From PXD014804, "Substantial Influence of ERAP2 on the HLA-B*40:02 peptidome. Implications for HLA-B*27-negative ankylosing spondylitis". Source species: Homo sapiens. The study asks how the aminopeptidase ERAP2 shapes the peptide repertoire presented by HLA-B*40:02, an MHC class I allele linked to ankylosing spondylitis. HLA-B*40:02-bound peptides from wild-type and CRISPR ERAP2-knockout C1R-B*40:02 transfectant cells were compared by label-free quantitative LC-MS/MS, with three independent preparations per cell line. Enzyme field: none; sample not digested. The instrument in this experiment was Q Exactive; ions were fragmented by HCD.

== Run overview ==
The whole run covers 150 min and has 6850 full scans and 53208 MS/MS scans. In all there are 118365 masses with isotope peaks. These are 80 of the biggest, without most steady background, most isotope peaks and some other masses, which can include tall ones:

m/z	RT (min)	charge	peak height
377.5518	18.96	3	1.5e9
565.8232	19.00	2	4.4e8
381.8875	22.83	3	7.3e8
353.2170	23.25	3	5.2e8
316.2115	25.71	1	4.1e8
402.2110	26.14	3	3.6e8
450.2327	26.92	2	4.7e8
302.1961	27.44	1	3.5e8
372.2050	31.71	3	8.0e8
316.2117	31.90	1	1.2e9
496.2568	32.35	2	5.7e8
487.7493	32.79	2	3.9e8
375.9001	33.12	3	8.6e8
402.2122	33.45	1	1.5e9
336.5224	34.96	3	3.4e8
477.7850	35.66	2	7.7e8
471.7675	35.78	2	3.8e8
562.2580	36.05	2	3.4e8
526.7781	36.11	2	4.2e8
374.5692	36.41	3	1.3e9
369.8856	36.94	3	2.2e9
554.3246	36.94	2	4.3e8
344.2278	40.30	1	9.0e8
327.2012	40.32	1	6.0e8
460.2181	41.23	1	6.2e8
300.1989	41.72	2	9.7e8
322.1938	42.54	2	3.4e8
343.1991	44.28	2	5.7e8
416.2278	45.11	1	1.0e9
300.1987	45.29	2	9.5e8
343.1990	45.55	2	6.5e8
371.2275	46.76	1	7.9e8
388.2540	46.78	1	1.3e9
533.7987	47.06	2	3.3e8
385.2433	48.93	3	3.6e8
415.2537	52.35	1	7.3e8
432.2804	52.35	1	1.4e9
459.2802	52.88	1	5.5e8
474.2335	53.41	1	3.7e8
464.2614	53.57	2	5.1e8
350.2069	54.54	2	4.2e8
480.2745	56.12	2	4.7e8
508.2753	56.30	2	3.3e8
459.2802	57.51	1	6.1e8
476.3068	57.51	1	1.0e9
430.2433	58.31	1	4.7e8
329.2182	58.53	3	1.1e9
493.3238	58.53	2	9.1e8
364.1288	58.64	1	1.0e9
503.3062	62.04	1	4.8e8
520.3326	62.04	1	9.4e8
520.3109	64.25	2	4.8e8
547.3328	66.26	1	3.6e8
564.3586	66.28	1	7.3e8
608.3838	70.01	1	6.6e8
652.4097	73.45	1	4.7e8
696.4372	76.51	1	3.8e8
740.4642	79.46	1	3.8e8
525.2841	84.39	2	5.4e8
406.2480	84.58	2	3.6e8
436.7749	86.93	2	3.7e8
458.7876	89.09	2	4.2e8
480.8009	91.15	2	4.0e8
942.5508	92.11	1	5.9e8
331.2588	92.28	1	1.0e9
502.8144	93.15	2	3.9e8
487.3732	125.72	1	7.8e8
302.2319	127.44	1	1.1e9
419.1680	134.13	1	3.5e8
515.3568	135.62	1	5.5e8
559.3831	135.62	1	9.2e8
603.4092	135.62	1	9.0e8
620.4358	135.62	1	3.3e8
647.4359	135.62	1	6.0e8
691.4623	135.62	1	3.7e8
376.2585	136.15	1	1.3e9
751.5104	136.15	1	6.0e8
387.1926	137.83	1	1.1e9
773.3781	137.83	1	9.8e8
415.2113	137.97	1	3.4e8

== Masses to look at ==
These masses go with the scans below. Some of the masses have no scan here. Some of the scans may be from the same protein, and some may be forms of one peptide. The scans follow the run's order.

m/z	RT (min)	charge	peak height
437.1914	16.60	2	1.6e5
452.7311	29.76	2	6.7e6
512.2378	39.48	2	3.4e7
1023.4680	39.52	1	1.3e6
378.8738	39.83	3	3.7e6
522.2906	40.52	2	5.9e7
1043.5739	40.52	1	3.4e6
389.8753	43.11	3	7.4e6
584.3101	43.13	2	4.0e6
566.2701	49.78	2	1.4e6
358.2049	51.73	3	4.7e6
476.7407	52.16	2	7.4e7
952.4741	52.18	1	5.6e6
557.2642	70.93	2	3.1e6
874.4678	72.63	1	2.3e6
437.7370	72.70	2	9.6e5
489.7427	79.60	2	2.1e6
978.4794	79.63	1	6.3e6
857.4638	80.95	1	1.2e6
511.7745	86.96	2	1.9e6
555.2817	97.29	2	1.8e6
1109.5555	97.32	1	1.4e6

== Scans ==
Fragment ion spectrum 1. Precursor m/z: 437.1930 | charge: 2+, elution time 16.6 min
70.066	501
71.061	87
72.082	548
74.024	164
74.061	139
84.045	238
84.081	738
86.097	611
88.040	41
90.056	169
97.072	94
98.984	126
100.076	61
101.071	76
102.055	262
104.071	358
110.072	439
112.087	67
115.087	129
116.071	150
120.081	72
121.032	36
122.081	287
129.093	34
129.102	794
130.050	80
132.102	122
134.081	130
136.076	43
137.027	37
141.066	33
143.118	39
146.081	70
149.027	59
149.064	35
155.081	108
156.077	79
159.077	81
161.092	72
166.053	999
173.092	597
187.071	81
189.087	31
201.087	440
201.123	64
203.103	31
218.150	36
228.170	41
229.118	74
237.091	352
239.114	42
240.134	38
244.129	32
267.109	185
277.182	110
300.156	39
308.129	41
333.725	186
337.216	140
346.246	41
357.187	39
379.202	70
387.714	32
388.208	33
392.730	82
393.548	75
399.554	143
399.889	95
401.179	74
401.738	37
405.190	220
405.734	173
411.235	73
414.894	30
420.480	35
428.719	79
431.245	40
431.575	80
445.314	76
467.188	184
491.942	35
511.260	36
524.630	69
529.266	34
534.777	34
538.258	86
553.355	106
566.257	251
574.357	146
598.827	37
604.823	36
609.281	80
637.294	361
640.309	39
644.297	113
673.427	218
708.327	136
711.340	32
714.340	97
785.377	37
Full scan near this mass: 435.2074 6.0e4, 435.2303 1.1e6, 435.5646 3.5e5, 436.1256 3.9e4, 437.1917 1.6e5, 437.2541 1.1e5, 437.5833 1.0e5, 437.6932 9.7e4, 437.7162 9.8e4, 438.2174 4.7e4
Best candidate: HEEAVAAM(ox)
Confidence in the match: probable
Other contenders: AEEHVAAM(ox) (outside chance)
Another sequence also explains some of the peaks.
Source protein: Heterogeneous nuclear ribonucleoprotein F (HNRNPF, P52597)
Marked peaks (first sequence):
  72.082 imm(V)
  84.045 imm(E-H2O)
  102.055 imm(E)
  110.072 imm(H)
  166.053 y1
  173.092 y2-CH4SO
  237.091 y2
  239.114 a2
  244.129 y3-CH4SO
  267.109 b2
  300.156 internal-EAV
  308.129 y3
  405.190 p-CH4SO++
  467.188 b4
  566.257 b5
  637.294 b6
  708.327 b7

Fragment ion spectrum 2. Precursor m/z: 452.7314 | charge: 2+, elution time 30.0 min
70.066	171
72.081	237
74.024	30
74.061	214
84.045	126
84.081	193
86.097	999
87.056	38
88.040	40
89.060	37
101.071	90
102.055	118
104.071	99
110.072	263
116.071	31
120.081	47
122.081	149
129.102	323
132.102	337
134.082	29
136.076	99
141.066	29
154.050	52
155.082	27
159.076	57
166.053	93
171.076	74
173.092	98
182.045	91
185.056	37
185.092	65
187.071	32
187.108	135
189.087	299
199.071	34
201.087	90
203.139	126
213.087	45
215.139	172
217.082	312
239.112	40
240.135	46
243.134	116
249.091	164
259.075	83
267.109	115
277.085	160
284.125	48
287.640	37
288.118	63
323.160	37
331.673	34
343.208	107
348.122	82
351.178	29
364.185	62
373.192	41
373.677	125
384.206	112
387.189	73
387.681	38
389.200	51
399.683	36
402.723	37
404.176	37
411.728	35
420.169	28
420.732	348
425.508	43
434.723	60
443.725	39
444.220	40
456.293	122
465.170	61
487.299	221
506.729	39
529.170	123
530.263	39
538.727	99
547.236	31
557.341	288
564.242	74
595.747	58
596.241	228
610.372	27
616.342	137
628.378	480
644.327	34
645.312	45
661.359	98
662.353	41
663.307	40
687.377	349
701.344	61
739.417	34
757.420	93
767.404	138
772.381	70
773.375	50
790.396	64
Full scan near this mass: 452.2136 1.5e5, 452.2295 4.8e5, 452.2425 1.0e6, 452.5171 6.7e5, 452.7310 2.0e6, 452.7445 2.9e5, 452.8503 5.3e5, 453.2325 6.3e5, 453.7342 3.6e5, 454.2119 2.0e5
Best candidate: no confident match

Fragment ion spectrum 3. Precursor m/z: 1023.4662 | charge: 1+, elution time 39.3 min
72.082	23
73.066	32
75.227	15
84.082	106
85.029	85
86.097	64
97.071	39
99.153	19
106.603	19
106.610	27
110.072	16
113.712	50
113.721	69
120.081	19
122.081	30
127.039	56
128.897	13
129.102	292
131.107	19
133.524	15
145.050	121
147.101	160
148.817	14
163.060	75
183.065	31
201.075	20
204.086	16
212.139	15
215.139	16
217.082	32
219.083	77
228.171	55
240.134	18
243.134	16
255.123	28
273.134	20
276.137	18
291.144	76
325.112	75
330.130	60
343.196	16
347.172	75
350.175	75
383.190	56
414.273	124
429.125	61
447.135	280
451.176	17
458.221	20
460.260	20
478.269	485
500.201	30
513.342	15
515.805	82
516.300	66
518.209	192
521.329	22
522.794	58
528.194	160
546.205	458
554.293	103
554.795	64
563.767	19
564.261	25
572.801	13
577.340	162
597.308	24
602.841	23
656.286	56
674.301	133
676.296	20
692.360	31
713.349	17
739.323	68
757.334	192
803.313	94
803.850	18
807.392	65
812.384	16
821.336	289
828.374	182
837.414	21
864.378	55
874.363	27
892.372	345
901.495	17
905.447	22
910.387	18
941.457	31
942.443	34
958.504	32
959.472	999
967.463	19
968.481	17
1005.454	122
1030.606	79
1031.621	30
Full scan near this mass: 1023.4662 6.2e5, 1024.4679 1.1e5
Best candidate: SEDDVKM(ox)AL
Confidence in the match: secure
Source protein: Heterogeneous nuclear ribonucleoprotein F (HNRNPF, P52597)
Marked peaks:
  72.082 imm(V)
  84.082 imm(K-NH3)
  86.097 imm(L/I)
  217.082 b2
  330.130 internal-DDV
  343.196 internal-DVK
  347.172 internal-KM(ox)A
  350.175 y3
  414.273 y4-CH4SO
  429.125 b4-H2O
  447.135 b4
  460.260 y4-H2O
  478.269 y4
  513.342 y5-CH4SO
  518.209 a5
  528.194 b5-H2O
  546.205 b5
  577.340 y5
  656.286 b6-H2O
  674.301 b6
  692.360 y6
  757.334 b7-CH4SO
  807.392 y7
  821.336 b7
  828.374 b8-CH4SO
  864.378 a8
  874.363 b8-H2O
  892.372 b8
  959.472 p-CH4SO
  1005.454 p-H2O

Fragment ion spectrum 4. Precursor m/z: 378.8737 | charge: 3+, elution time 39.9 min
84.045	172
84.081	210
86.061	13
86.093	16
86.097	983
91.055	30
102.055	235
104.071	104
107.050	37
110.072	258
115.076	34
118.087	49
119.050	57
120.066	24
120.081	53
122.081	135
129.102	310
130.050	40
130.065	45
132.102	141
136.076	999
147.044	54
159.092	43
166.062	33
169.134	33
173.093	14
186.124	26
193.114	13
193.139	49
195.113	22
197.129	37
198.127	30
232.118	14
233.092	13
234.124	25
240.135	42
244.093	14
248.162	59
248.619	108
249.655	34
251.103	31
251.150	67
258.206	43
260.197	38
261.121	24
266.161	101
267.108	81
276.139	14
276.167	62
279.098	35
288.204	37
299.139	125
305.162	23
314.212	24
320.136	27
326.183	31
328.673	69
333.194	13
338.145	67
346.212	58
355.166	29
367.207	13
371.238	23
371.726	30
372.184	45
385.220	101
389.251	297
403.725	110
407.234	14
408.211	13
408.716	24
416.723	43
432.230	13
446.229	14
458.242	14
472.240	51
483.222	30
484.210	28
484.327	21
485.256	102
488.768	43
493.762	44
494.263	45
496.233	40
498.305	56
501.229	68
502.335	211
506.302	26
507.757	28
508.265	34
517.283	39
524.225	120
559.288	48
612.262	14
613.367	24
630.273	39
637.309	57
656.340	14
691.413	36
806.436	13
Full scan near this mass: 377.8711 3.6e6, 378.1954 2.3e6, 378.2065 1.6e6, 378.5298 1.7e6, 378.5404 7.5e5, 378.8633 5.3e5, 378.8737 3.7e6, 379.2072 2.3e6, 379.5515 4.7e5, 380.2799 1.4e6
Best candidate: HEAWLIHKT
Confidence in the match: secure
Source protein: Deoxyguanosine kinase, mitochondrial (DGUOK, Q16854)
Marked peaks:
  84.045 imm(E-H2O)
  84.081 imm(K-NH3)
  86.097 imm(L/I)
  102.055 y1-H2O
  110.072 imm(H)
  120.066 y1
  159.092 imm(W)
  193.114 y3++
  248.162 y2
  249.655 y4++
  267.108 b2
  320.136 b3-H2O
  338.145 b3
  367.207 y3-H2O
  385.220 y3
  496.233 a4
  498.305 y4
  524.225 b4
  637.309 b5

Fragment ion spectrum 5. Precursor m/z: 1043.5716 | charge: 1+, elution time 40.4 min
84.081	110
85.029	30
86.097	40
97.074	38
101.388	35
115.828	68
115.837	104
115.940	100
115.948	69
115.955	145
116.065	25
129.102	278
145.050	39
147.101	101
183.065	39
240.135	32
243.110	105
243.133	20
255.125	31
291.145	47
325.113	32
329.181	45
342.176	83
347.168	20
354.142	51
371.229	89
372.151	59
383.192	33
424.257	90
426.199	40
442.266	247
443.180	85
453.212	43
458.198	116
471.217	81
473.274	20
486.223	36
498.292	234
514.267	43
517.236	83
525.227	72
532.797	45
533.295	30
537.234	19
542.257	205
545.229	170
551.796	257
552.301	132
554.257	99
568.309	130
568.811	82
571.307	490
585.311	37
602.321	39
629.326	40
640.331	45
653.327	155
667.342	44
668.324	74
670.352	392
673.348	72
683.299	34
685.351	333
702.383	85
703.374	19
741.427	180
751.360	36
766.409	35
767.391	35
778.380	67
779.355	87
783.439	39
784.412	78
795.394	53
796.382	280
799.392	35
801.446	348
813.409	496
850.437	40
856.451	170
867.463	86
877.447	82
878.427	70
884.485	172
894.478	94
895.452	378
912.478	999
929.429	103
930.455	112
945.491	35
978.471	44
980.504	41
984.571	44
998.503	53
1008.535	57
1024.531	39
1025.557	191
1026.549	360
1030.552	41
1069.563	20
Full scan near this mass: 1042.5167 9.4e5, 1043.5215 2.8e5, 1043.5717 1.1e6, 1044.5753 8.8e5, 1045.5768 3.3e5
Best candidate: LEKAENQVL
Confidence in the match: secure
Source protein: B-cell receptor-associated protein 31 (BCAP31, P51572)
Marked peaks:
  84.081 imm(K-NH3)
  86.097 imm(L/I)
  243.110 internal-NQ
  243.133 b2
  329.181 internal-EKA
  342.176 internal-NQV
  354.142 internal-ENQ-H2O
  371.229 b3
  372.151 internal-ENQ
  424.257 b4-H2O
  442.266 b4
  471.217 internal-ENQV
  473.274 y4
  571.307 b5
  602.321 y5
  667.342 b6-H2O
  668.324 b6-NH3
  673.348 y6
  685.351 b6
  783.439 y7-H2O
  784.412 y7-NH3
  795.394 b7-H2O
  796.382 b7-NH3
  801.446 y7
  813.409 b7
  884.485 a8
  895.452 b8-NH3
  912.478 b8
  1025.557 p-H2O
  1026.549 p-NH3

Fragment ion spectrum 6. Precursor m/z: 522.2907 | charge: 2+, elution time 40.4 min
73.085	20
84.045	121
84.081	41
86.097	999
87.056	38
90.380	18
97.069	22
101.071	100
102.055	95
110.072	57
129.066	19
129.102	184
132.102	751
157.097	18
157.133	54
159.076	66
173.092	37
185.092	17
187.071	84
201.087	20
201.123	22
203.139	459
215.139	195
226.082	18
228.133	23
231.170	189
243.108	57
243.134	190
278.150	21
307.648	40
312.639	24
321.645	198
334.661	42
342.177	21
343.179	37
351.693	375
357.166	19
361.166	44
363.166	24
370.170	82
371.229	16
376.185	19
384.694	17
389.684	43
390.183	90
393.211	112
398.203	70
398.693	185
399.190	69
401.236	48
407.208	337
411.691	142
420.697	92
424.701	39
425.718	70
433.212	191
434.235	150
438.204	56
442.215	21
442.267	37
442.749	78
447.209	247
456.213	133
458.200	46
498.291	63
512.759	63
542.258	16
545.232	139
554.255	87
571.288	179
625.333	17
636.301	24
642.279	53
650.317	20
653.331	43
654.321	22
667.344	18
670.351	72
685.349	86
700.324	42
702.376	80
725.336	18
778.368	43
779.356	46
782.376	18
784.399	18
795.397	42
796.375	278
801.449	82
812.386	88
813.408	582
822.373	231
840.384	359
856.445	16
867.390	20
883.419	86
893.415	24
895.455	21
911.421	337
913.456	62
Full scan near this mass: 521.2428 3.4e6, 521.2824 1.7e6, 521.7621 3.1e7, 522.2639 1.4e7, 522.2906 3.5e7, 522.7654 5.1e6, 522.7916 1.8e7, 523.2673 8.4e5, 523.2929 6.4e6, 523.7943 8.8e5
Same neutral mass as scan 5, in a different charge state and at about the same time. Shared peaks include scan 5's b2, b3, b4, b6, b7 and y7.
Best candidate: LEKAENQVL
Confidence in the match: secure
Source protein: B-cell receptor-associated protein 31 (BCAP31, P51572)
Marked peaks:
  84.045 imm(E-H2O)
  84.081 imm(K-NH3)
  86.097 imm(L/I)
  87.056 imm(N)
  101.071 imm(Q)
  102.055 imm(E)
  132.102 y1
  173.092 internal-AE-CO
  201.087 internal-AE
  215.139 a2
  228.133 internal-QV
  231.170 y2
  243.108 internal-NQ
  243.134 b2
  342.177 internal-NQV
  343.179 b6++
  371.229 b3
  398.203 b7-H2O++
  398.693 b7-NH3++
  407.208 b7++
  442.267 b4
  667.344 b6-H2O
  685.349 b6
  795.397 b7-H2O
  801.449 y7
  813.408 b7
  895.455 b8-NH3
  913.456 y8-NH3

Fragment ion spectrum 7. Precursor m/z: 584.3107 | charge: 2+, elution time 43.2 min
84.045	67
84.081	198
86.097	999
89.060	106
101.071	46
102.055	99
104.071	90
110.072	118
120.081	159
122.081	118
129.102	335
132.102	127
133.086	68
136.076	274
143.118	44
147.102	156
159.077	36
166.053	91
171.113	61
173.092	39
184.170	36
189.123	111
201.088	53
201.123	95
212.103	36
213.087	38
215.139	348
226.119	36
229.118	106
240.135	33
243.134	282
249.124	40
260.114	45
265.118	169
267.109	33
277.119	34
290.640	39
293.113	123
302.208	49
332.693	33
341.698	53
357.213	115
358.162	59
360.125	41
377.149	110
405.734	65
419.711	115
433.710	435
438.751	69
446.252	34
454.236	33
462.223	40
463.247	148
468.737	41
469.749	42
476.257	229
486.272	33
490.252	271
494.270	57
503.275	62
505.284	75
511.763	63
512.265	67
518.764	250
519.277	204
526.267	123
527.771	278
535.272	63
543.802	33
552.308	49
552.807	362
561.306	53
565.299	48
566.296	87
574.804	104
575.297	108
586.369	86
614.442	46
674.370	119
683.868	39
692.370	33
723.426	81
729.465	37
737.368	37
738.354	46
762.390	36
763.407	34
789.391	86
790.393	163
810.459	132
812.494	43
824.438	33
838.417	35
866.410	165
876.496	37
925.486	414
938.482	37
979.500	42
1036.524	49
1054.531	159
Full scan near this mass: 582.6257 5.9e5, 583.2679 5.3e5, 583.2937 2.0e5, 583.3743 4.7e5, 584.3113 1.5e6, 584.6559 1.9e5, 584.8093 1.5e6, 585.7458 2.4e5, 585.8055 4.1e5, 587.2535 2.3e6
Best candidate: IEDSHRGAIGL
Confidence in the match: secure
Source protein: Transmembrane protein 179B (TMEM179B, Q7Z7N9)
Marked peaks:
  84.045 imm(E-H2O)
  86.097 imm(L/I)
  102.055 imm(E)
  110.072 imm(H)
  132.102 y1
  171.113 y2-H2O
  189.123 y2
  215.139 a2
  243.134 b2
  302.208 y3
  358.162 b3
  405.734 y8++
  433.710 b8++
  463.247 y9++
  490.252 b9++
  518.764 b10++
  527.771 y10++
  586.369 y6
  723.426 y7
  738.354 b6
  810.459 y8
  838.417 a8
  866.410 b8
  925.486 y9
  979.500 b9
  1036.524 b10
  1054.531 y10

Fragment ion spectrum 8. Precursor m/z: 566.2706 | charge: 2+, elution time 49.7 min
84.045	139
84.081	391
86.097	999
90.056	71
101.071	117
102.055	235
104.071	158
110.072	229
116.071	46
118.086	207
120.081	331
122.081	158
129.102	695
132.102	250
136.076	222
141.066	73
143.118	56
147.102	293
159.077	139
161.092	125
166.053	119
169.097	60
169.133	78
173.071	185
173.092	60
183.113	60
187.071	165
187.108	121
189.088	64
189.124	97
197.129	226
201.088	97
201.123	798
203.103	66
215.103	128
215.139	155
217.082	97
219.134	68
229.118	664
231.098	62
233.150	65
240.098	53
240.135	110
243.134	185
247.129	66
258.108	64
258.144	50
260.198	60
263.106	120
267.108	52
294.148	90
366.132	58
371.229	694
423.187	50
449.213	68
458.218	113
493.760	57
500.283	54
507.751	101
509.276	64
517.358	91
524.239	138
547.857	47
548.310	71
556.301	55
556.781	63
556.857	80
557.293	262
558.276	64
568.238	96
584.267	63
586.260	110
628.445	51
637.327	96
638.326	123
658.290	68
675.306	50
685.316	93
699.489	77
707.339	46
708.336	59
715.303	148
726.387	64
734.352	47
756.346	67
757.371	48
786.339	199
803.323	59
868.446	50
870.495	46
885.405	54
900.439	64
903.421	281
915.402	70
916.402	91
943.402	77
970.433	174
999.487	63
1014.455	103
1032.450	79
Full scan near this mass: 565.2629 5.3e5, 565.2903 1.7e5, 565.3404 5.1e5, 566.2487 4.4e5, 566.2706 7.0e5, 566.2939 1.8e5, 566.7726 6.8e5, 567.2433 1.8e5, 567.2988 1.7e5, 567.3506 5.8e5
Best candidate: VEFATHEEAV
Confidence in the match: secure
Source protein: Heterogeneous nuclear ribonucleoprotein F (HNRNPF, P52597)
Marked peaks:
  84.045 imm(E-H2O)
  102.055 imm(E)
  110.072 imm(H)
  118.086 y1
  120.081 imm(F)
  189.124 y2
  201.123 a2
  229.118 b2
  584.267 y5
  685.316 y6
  756.346 y7
  885.405 y8-H2O
  903.421 y8
  1014.455 b9

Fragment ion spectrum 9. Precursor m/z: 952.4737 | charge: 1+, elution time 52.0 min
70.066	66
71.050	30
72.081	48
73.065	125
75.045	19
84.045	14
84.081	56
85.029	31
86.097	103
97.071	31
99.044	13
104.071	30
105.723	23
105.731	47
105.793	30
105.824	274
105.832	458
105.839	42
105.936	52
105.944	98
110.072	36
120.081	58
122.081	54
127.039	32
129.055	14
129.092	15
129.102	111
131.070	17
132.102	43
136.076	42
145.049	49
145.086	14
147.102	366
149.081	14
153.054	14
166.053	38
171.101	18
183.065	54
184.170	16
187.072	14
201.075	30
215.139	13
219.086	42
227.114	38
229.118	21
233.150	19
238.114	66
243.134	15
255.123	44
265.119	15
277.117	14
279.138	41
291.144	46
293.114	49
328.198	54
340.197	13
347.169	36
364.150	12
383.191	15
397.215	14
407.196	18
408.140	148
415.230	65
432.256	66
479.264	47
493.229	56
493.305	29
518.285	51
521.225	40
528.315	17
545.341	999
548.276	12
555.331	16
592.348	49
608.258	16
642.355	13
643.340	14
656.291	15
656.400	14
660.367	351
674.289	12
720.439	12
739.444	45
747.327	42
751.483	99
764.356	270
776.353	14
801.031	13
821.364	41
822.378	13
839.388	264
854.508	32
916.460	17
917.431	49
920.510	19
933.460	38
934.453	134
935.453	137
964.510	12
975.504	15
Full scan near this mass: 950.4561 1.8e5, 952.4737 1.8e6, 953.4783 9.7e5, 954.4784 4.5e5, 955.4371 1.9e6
Best candidate: YEDISRGL
Confidence in the match: secure
Source protein: B-cell antigen receptor complex-associated protein alpha chain (CD79A, P11912)
Marked peaks:
  84.045 imm(E-H2O)
  86.097 imm(L/I)
  132.102 y1
  136.076 imm(Y)
  265.119 a2
  293.114 b2
  408.140 b3
  415.230 y4-NH3
  432.256 y4
  493.229 a4
  521.225 b4
  528.315 y5-NH3
  545.341 y5
  608.258 b5
  642.355 y6-H2O
  643.340 y6-NH3
  660.367 y6
  747.327 b6-NH3
  764.356 b6
  935.453 p-NH3

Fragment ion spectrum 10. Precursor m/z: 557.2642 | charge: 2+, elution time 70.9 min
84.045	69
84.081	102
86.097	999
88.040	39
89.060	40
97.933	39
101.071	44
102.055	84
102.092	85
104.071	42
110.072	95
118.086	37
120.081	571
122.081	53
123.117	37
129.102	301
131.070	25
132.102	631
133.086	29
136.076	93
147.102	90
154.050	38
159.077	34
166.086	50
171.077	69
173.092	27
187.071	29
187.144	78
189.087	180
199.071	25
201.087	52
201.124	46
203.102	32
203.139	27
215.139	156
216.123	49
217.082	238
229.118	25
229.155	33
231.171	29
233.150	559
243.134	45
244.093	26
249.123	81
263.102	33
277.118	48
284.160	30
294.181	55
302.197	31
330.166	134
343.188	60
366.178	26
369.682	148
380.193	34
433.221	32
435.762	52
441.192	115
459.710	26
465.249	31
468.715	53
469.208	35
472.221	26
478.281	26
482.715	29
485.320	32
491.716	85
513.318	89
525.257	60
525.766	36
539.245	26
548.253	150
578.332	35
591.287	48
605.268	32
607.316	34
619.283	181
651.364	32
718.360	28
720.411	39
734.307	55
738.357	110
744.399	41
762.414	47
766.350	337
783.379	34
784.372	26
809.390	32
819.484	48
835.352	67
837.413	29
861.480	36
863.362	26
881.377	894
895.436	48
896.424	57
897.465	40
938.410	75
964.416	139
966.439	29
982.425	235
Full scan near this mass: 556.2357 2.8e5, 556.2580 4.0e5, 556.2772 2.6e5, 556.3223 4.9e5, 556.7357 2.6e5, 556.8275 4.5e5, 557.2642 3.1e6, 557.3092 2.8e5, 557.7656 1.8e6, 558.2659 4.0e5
Best candidate: FERDAFDTL
Confidence in the match: secure
Source protein: Beta-parvin (PARVB, Q9HBI1)
Marked peaks:
  84.045 imm(E-H2O)
  86.097 imm(L/I)
  88.040 imm(D)
  102.055 imm(E)
  120.081 imm(F)
  132.102 y1
  159.077 internal-DA-CO
  187.071 internal-DA
  189.087 internal-DT-CO
  199.071 internal-DT-H2O
  215.139 y2-H2O
  217.082 internal-DT
  233.150 y2
  249.123 a2
  263.102 internal-FD
  277.118 b2
  330.166 y3-H2O
  433.221 b3
  441.192 b7++
  482.715 b8-H2O++
  491.716 b8++
  591.287 a5
  619.283 b5
  738.357 a6
  766.350 b6
  837.413 y7
  863.362 b7-H2O
  881.377 b7
  964.416 b8-H2O
  982.425 b8

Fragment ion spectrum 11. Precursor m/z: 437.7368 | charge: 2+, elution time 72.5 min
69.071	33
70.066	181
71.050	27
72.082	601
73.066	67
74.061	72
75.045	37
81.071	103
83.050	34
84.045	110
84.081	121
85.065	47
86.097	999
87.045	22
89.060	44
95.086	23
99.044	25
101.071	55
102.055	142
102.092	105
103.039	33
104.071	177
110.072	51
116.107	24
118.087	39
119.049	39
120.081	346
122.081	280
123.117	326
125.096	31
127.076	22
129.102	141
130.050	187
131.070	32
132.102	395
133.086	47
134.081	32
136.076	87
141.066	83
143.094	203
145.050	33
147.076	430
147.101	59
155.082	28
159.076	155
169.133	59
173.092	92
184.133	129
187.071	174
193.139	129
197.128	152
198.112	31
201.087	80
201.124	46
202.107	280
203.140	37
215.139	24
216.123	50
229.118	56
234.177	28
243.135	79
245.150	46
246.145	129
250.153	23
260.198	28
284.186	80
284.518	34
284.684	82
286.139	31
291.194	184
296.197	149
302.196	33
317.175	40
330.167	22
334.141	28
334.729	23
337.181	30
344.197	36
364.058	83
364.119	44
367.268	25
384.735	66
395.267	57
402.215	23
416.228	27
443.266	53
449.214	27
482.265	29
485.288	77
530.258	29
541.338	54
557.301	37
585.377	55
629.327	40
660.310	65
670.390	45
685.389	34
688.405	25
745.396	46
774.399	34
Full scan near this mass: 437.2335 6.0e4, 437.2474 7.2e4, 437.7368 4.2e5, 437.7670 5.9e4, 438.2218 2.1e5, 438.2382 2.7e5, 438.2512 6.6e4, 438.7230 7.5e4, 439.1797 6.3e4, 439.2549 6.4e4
Best candidate: GEFPVVVQ
Confidence in the match: probable
Source protein: Docking protein 3 (DOK3, Q7L591)
Marked peaks:
  70.066 imm(P)
  72.082 imm(V)
  84.045 imm(E-H2O)
  101.071 imm(Q)
  102.055 imm(E)
  120.081 imm(F)
  130.050 y1-NH3
  147.076 y1
  159.076 a2
  187.071 b2
  229.118 y2-NH3
  246.145 y2
  296.197 internal-PVV
  334.141 b3
  344.197 internal-FPV
  395.267 internal-PVVV
  443.266 internal-FPVV
  530.258 b5
  541.338 y5
  629.327 b6
  688.405 y6

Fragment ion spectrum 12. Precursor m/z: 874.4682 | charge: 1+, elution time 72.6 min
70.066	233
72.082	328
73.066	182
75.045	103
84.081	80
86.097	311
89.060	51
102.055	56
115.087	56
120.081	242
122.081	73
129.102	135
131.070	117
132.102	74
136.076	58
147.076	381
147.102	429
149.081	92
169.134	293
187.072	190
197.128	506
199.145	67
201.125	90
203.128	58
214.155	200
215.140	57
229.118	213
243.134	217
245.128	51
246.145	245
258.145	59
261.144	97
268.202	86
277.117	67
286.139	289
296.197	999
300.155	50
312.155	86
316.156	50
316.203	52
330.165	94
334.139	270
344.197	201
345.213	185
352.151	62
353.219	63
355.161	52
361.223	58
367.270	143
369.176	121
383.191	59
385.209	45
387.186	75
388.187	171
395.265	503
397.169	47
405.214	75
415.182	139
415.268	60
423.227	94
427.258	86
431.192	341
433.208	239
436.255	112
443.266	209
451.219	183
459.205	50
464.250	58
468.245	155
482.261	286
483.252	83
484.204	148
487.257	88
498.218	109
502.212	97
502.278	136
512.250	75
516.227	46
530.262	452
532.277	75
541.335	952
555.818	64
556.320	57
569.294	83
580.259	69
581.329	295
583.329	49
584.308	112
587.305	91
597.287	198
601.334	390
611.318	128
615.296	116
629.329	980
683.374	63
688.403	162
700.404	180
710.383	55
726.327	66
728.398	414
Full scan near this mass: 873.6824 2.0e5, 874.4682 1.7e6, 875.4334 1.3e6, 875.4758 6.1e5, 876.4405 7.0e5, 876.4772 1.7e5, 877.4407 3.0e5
The same neutral mass as scan 11, at another charge and at about the same time. Recurring here: scan 11's b2, b3, b5, b6, y1, y2, y5 and y6.
Best candidate: GEFPVVVQ
Confidence in the match: secure
Source protein: Docking protein 3 (DOK3, Q7L591)
Marked peaks:
  70.066 imm(P)
  72.082 imm(V)
  102.055 imm(E)
  120.081 imm(F)
  147.076 y1
  187.072 b2
  246.145 y2
  296.197 internal-PVV
  334.139 b3
  344.197 internal-FPV
  345.213 y3
  395.265 internal-PVVV
  427.258 y4-NH3
  431.192 b4
  443.266 internal-FPVV
  512.250 b5-H2O
  530.262 b5
  541.335 y5
  601.334 a6
  611.318 b6-H2O
  629.329 b6
  688.403 y6
  700.404 a7
  710.383 b7-H2O
  728.398 b7

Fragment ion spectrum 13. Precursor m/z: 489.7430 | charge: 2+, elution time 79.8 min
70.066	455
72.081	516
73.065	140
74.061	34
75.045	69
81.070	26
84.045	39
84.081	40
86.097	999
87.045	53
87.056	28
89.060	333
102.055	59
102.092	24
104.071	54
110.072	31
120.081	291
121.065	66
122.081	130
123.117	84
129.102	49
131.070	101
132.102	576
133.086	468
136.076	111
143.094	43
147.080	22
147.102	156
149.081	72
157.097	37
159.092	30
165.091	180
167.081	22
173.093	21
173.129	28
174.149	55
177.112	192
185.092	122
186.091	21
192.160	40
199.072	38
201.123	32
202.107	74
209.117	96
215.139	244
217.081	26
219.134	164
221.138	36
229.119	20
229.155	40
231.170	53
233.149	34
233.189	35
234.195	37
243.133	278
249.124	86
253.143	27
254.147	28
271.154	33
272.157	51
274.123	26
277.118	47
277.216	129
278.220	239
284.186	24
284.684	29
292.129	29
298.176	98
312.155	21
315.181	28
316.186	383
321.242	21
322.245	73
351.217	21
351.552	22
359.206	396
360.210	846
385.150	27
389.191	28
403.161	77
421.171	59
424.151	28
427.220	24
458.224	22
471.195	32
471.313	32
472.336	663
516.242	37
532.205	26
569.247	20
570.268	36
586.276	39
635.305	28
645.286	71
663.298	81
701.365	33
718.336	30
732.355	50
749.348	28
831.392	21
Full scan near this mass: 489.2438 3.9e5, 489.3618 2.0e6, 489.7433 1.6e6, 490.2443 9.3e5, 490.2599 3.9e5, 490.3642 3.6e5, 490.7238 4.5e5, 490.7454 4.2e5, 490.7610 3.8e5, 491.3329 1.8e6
Best candidate: LEFGSEPSL
Confidence in the match: secure
Source protein: Ubiquitin-associated protein 2 (UBAP2, Q5T6F2)
Marked peaks:
  70.066 imm(P)
  84.045 imm(E-H2O)
  86.097 imm(L/I)
  102.055 imm(E)
  120.081 imm(F)
  132.102 y1
  201.123 y2-H2O
  215.139 a2
  219.134 y2
  243.133 b2
  292.129 internal-FGS
  298.176 y3-H2O
  316.186 y3
  421.171 internal-EFGS
  427.220 y4-H2O
  516.242 b5-H2O
  635.305 a6
  645.286 b6-H2O
  663.298 b6
  718.336 y7-H2O

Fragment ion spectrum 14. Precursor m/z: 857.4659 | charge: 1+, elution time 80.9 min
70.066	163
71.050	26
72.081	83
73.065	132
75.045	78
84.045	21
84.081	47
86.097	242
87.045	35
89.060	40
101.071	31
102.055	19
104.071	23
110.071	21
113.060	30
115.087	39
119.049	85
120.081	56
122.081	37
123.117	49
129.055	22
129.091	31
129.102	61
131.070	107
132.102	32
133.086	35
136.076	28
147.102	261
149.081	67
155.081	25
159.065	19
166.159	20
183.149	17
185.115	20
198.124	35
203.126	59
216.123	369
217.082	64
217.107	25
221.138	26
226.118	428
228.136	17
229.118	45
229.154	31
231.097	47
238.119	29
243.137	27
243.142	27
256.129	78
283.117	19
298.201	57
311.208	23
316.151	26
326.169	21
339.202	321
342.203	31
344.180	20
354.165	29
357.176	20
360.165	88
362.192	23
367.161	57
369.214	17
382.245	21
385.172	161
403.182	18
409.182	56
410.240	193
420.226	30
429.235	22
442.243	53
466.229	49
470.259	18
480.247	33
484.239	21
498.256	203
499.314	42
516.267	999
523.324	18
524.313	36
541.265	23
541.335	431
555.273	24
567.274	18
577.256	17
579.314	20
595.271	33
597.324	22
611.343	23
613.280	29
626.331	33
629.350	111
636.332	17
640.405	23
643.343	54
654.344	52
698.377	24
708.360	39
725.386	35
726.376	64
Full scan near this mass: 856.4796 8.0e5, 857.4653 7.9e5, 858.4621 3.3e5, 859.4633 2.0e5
Best candidate: IDLPGTEL
Confidence in the match: secure
Source protein: Rho GTPase-activating protein 19 (ARHGAP19, Q14CB8)
Marked peaks:
  70.066 imm(P)
  84.045 imm(E-H2O)
  86.097 imm(L/I)
  102.055 imm(E)
  132.102 y1
  229.118 b2
  238.119 internal-PGT-H2O
  256.129 internal-PGT
  326.169 internal-DLP
  342.203 b3
  344.180 y3-H2O
  362.192 y3
  369.214 internal-LPGT
  385.172 internal-PGTE
  498.256 y5-H2O
  516.267 y5
  579.314 b6-H2O
  597.324 b6
  611.343 y6-H2O
  629.350 y6
  708.360 b7-H2O

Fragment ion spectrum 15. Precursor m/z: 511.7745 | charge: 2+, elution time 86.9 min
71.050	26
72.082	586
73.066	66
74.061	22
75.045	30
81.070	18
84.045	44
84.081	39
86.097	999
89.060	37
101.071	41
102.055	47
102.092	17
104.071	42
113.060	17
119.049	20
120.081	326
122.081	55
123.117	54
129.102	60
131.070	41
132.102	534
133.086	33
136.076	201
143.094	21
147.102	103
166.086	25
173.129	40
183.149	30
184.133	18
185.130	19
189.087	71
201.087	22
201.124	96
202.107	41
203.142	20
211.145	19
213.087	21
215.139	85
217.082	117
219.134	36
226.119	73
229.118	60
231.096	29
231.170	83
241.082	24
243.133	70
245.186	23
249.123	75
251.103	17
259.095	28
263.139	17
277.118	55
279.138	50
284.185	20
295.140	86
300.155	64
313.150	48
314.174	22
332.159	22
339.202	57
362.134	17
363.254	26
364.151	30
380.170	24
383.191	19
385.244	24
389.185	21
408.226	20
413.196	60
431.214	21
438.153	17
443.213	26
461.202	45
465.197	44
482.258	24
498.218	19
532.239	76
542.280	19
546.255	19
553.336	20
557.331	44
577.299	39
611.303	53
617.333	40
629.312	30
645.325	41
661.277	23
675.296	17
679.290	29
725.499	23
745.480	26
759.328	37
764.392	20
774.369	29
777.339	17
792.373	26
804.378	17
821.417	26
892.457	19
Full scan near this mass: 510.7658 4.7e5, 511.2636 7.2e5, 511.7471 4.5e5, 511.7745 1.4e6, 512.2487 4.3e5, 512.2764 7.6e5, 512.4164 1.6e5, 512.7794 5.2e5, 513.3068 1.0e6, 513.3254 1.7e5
Best candidate: VEAIESYVL
Confidence in the match: favoured
Other contenders: VEGETLYVI (outside chance)
Another sequence also explains some of the peaks.
Source protein: Protein Mis18-alpha (MIS18A, Q9NYP9), if the peptide is right
Marked peaks (first sequence):
  72.082 imm(V)
  84.045 imm(E-H2O)
  86.097 imm(L/I)
  102.055 imm(E)
  132.102 y1
  136.076 imm(Y)
  185.130 internal-AI
  189.087 internal-ES-CO
  201.087 internal-EA
  201.124 a2
  215.139 internal-IE-CO
  217.082 internal-ES
  229.118 b2
  231.170 y2
  243.133 internal-IE
  251.103 internal-SY
  263.139 internal-YV
  300.155 b3
  443.213 internal-EAIE
  542.280 b5
  611.303 b6-H2O
  629.312 b6
  774.369 b7-H2O
  792.373 b7

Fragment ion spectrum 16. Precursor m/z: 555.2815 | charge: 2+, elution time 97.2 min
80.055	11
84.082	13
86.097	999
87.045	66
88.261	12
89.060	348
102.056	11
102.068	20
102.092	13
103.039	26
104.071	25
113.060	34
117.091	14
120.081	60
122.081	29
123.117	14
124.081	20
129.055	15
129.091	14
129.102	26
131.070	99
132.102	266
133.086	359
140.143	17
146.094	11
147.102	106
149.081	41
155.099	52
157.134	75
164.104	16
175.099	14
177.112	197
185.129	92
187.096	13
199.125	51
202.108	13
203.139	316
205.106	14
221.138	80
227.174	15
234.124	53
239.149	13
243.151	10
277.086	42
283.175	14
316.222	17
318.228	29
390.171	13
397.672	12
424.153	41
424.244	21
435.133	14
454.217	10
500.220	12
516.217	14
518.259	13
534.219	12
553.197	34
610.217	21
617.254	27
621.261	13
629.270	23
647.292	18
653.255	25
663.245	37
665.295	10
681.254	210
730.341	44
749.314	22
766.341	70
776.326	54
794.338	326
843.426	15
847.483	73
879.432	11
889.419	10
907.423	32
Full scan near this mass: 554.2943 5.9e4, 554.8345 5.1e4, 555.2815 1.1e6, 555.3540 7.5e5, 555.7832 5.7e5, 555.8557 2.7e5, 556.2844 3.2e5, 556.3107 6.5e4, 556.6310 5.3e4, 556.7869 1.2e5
Best candidate: M(ox)EFEGAIIAL
Confidence in the match: secure
Source protein: Protein transport protein Sec61 subunit alpha isoform 1 (SEC61A1, P61619)
Marked peaks:
  86.097 imm(L/I)
  102.056 imm(E)
  120.081 imm(F)
  132.102 y1
  185.129 y2-H2O
  203.139 y2
  227.174 internal-II
  277.086 b2
  316.222 y3
  424.153 b3
  553.197 b4
  610.217 b5
  617.254 b6-CH4SO
  653.255 a6
  663.245 b6-H2O
  681.254 b6
  730.341 b7-CH4SO
  766.341 a7
  776.326 b7-H2O
  794.338 b7
  843.426 b8-CH4SO
  879.432 a8
  889.419 b8-H2O
  907.423 b8

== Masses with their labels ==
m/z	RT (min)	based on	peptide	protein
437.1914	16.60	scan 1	HEEAVAAM(ox)	HNRNPF
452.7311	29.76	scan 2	unknown	-
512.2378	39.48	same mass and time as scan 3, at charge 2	SEDDVKM(ox)AL	HNRNPF
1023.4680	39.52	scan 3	SEDDVKM(ox)AL	HNRNPF
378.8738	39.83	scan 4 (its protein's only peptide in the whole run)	HEAWLIHKT	DGUOK (rests on one peptide)
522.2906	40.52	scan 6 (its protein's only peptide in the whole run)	LEKAENQVL	BCAP31 (rests on one peptide)
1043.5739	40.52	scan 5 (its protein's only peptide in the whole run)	LEKAENQVL	BCAP31 (rests on one peptide)
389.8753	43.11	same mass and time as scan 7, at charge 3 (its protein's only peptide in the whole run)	IEDSHRGAIGL	TMEM179B (rests on one peptide)
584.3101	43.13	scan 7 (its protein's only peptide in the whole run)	IEDSHRGAIGL	TMEM179B (rests on one peptide)
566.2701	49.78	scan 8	VEFATHEEAV	HNRNPF
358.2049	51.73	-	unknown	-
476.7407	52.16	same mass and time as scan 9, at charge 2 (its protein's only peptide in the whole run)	YEDISRGL	CD79A (rests on one peptide)
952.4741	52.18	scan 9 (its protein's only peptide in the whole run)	YEDISRGL	CD79A (rests on one peptide)
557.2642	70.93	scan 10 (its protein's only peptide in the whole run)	FERDAFDTL	PARVB (rests on one peptide)
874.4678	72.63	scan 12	GEFPVVVQ	DOK3
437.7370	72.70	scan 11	GEFPVVVQ	DOK3
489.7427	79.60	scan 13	LEFGSEPSL	UBAP2
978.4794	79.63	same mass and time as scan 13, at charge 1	LEFGSEPSL	UBAP2
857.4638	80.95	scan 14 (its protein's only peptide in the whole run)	IDLPGTEL	ARHGAP19 (rests on one peptide)
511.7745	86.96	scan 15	VEAIESYVL (uncertain)	MIS18A, if the peptide is right
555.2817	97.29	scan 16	M(ox)EFEGAIIAL	SEC61A1
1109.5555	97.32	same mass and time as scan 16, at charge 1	M(ox)EFEGAIIAL	SEC61A1

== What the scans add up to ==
- Scans 1, 3 and 8: 3 peptides of Heterogeneous nuclear ribonucleoprotein F (HNRNPF, P52597). These scans cover residues 63-71 and 333-345 of its 415 residues.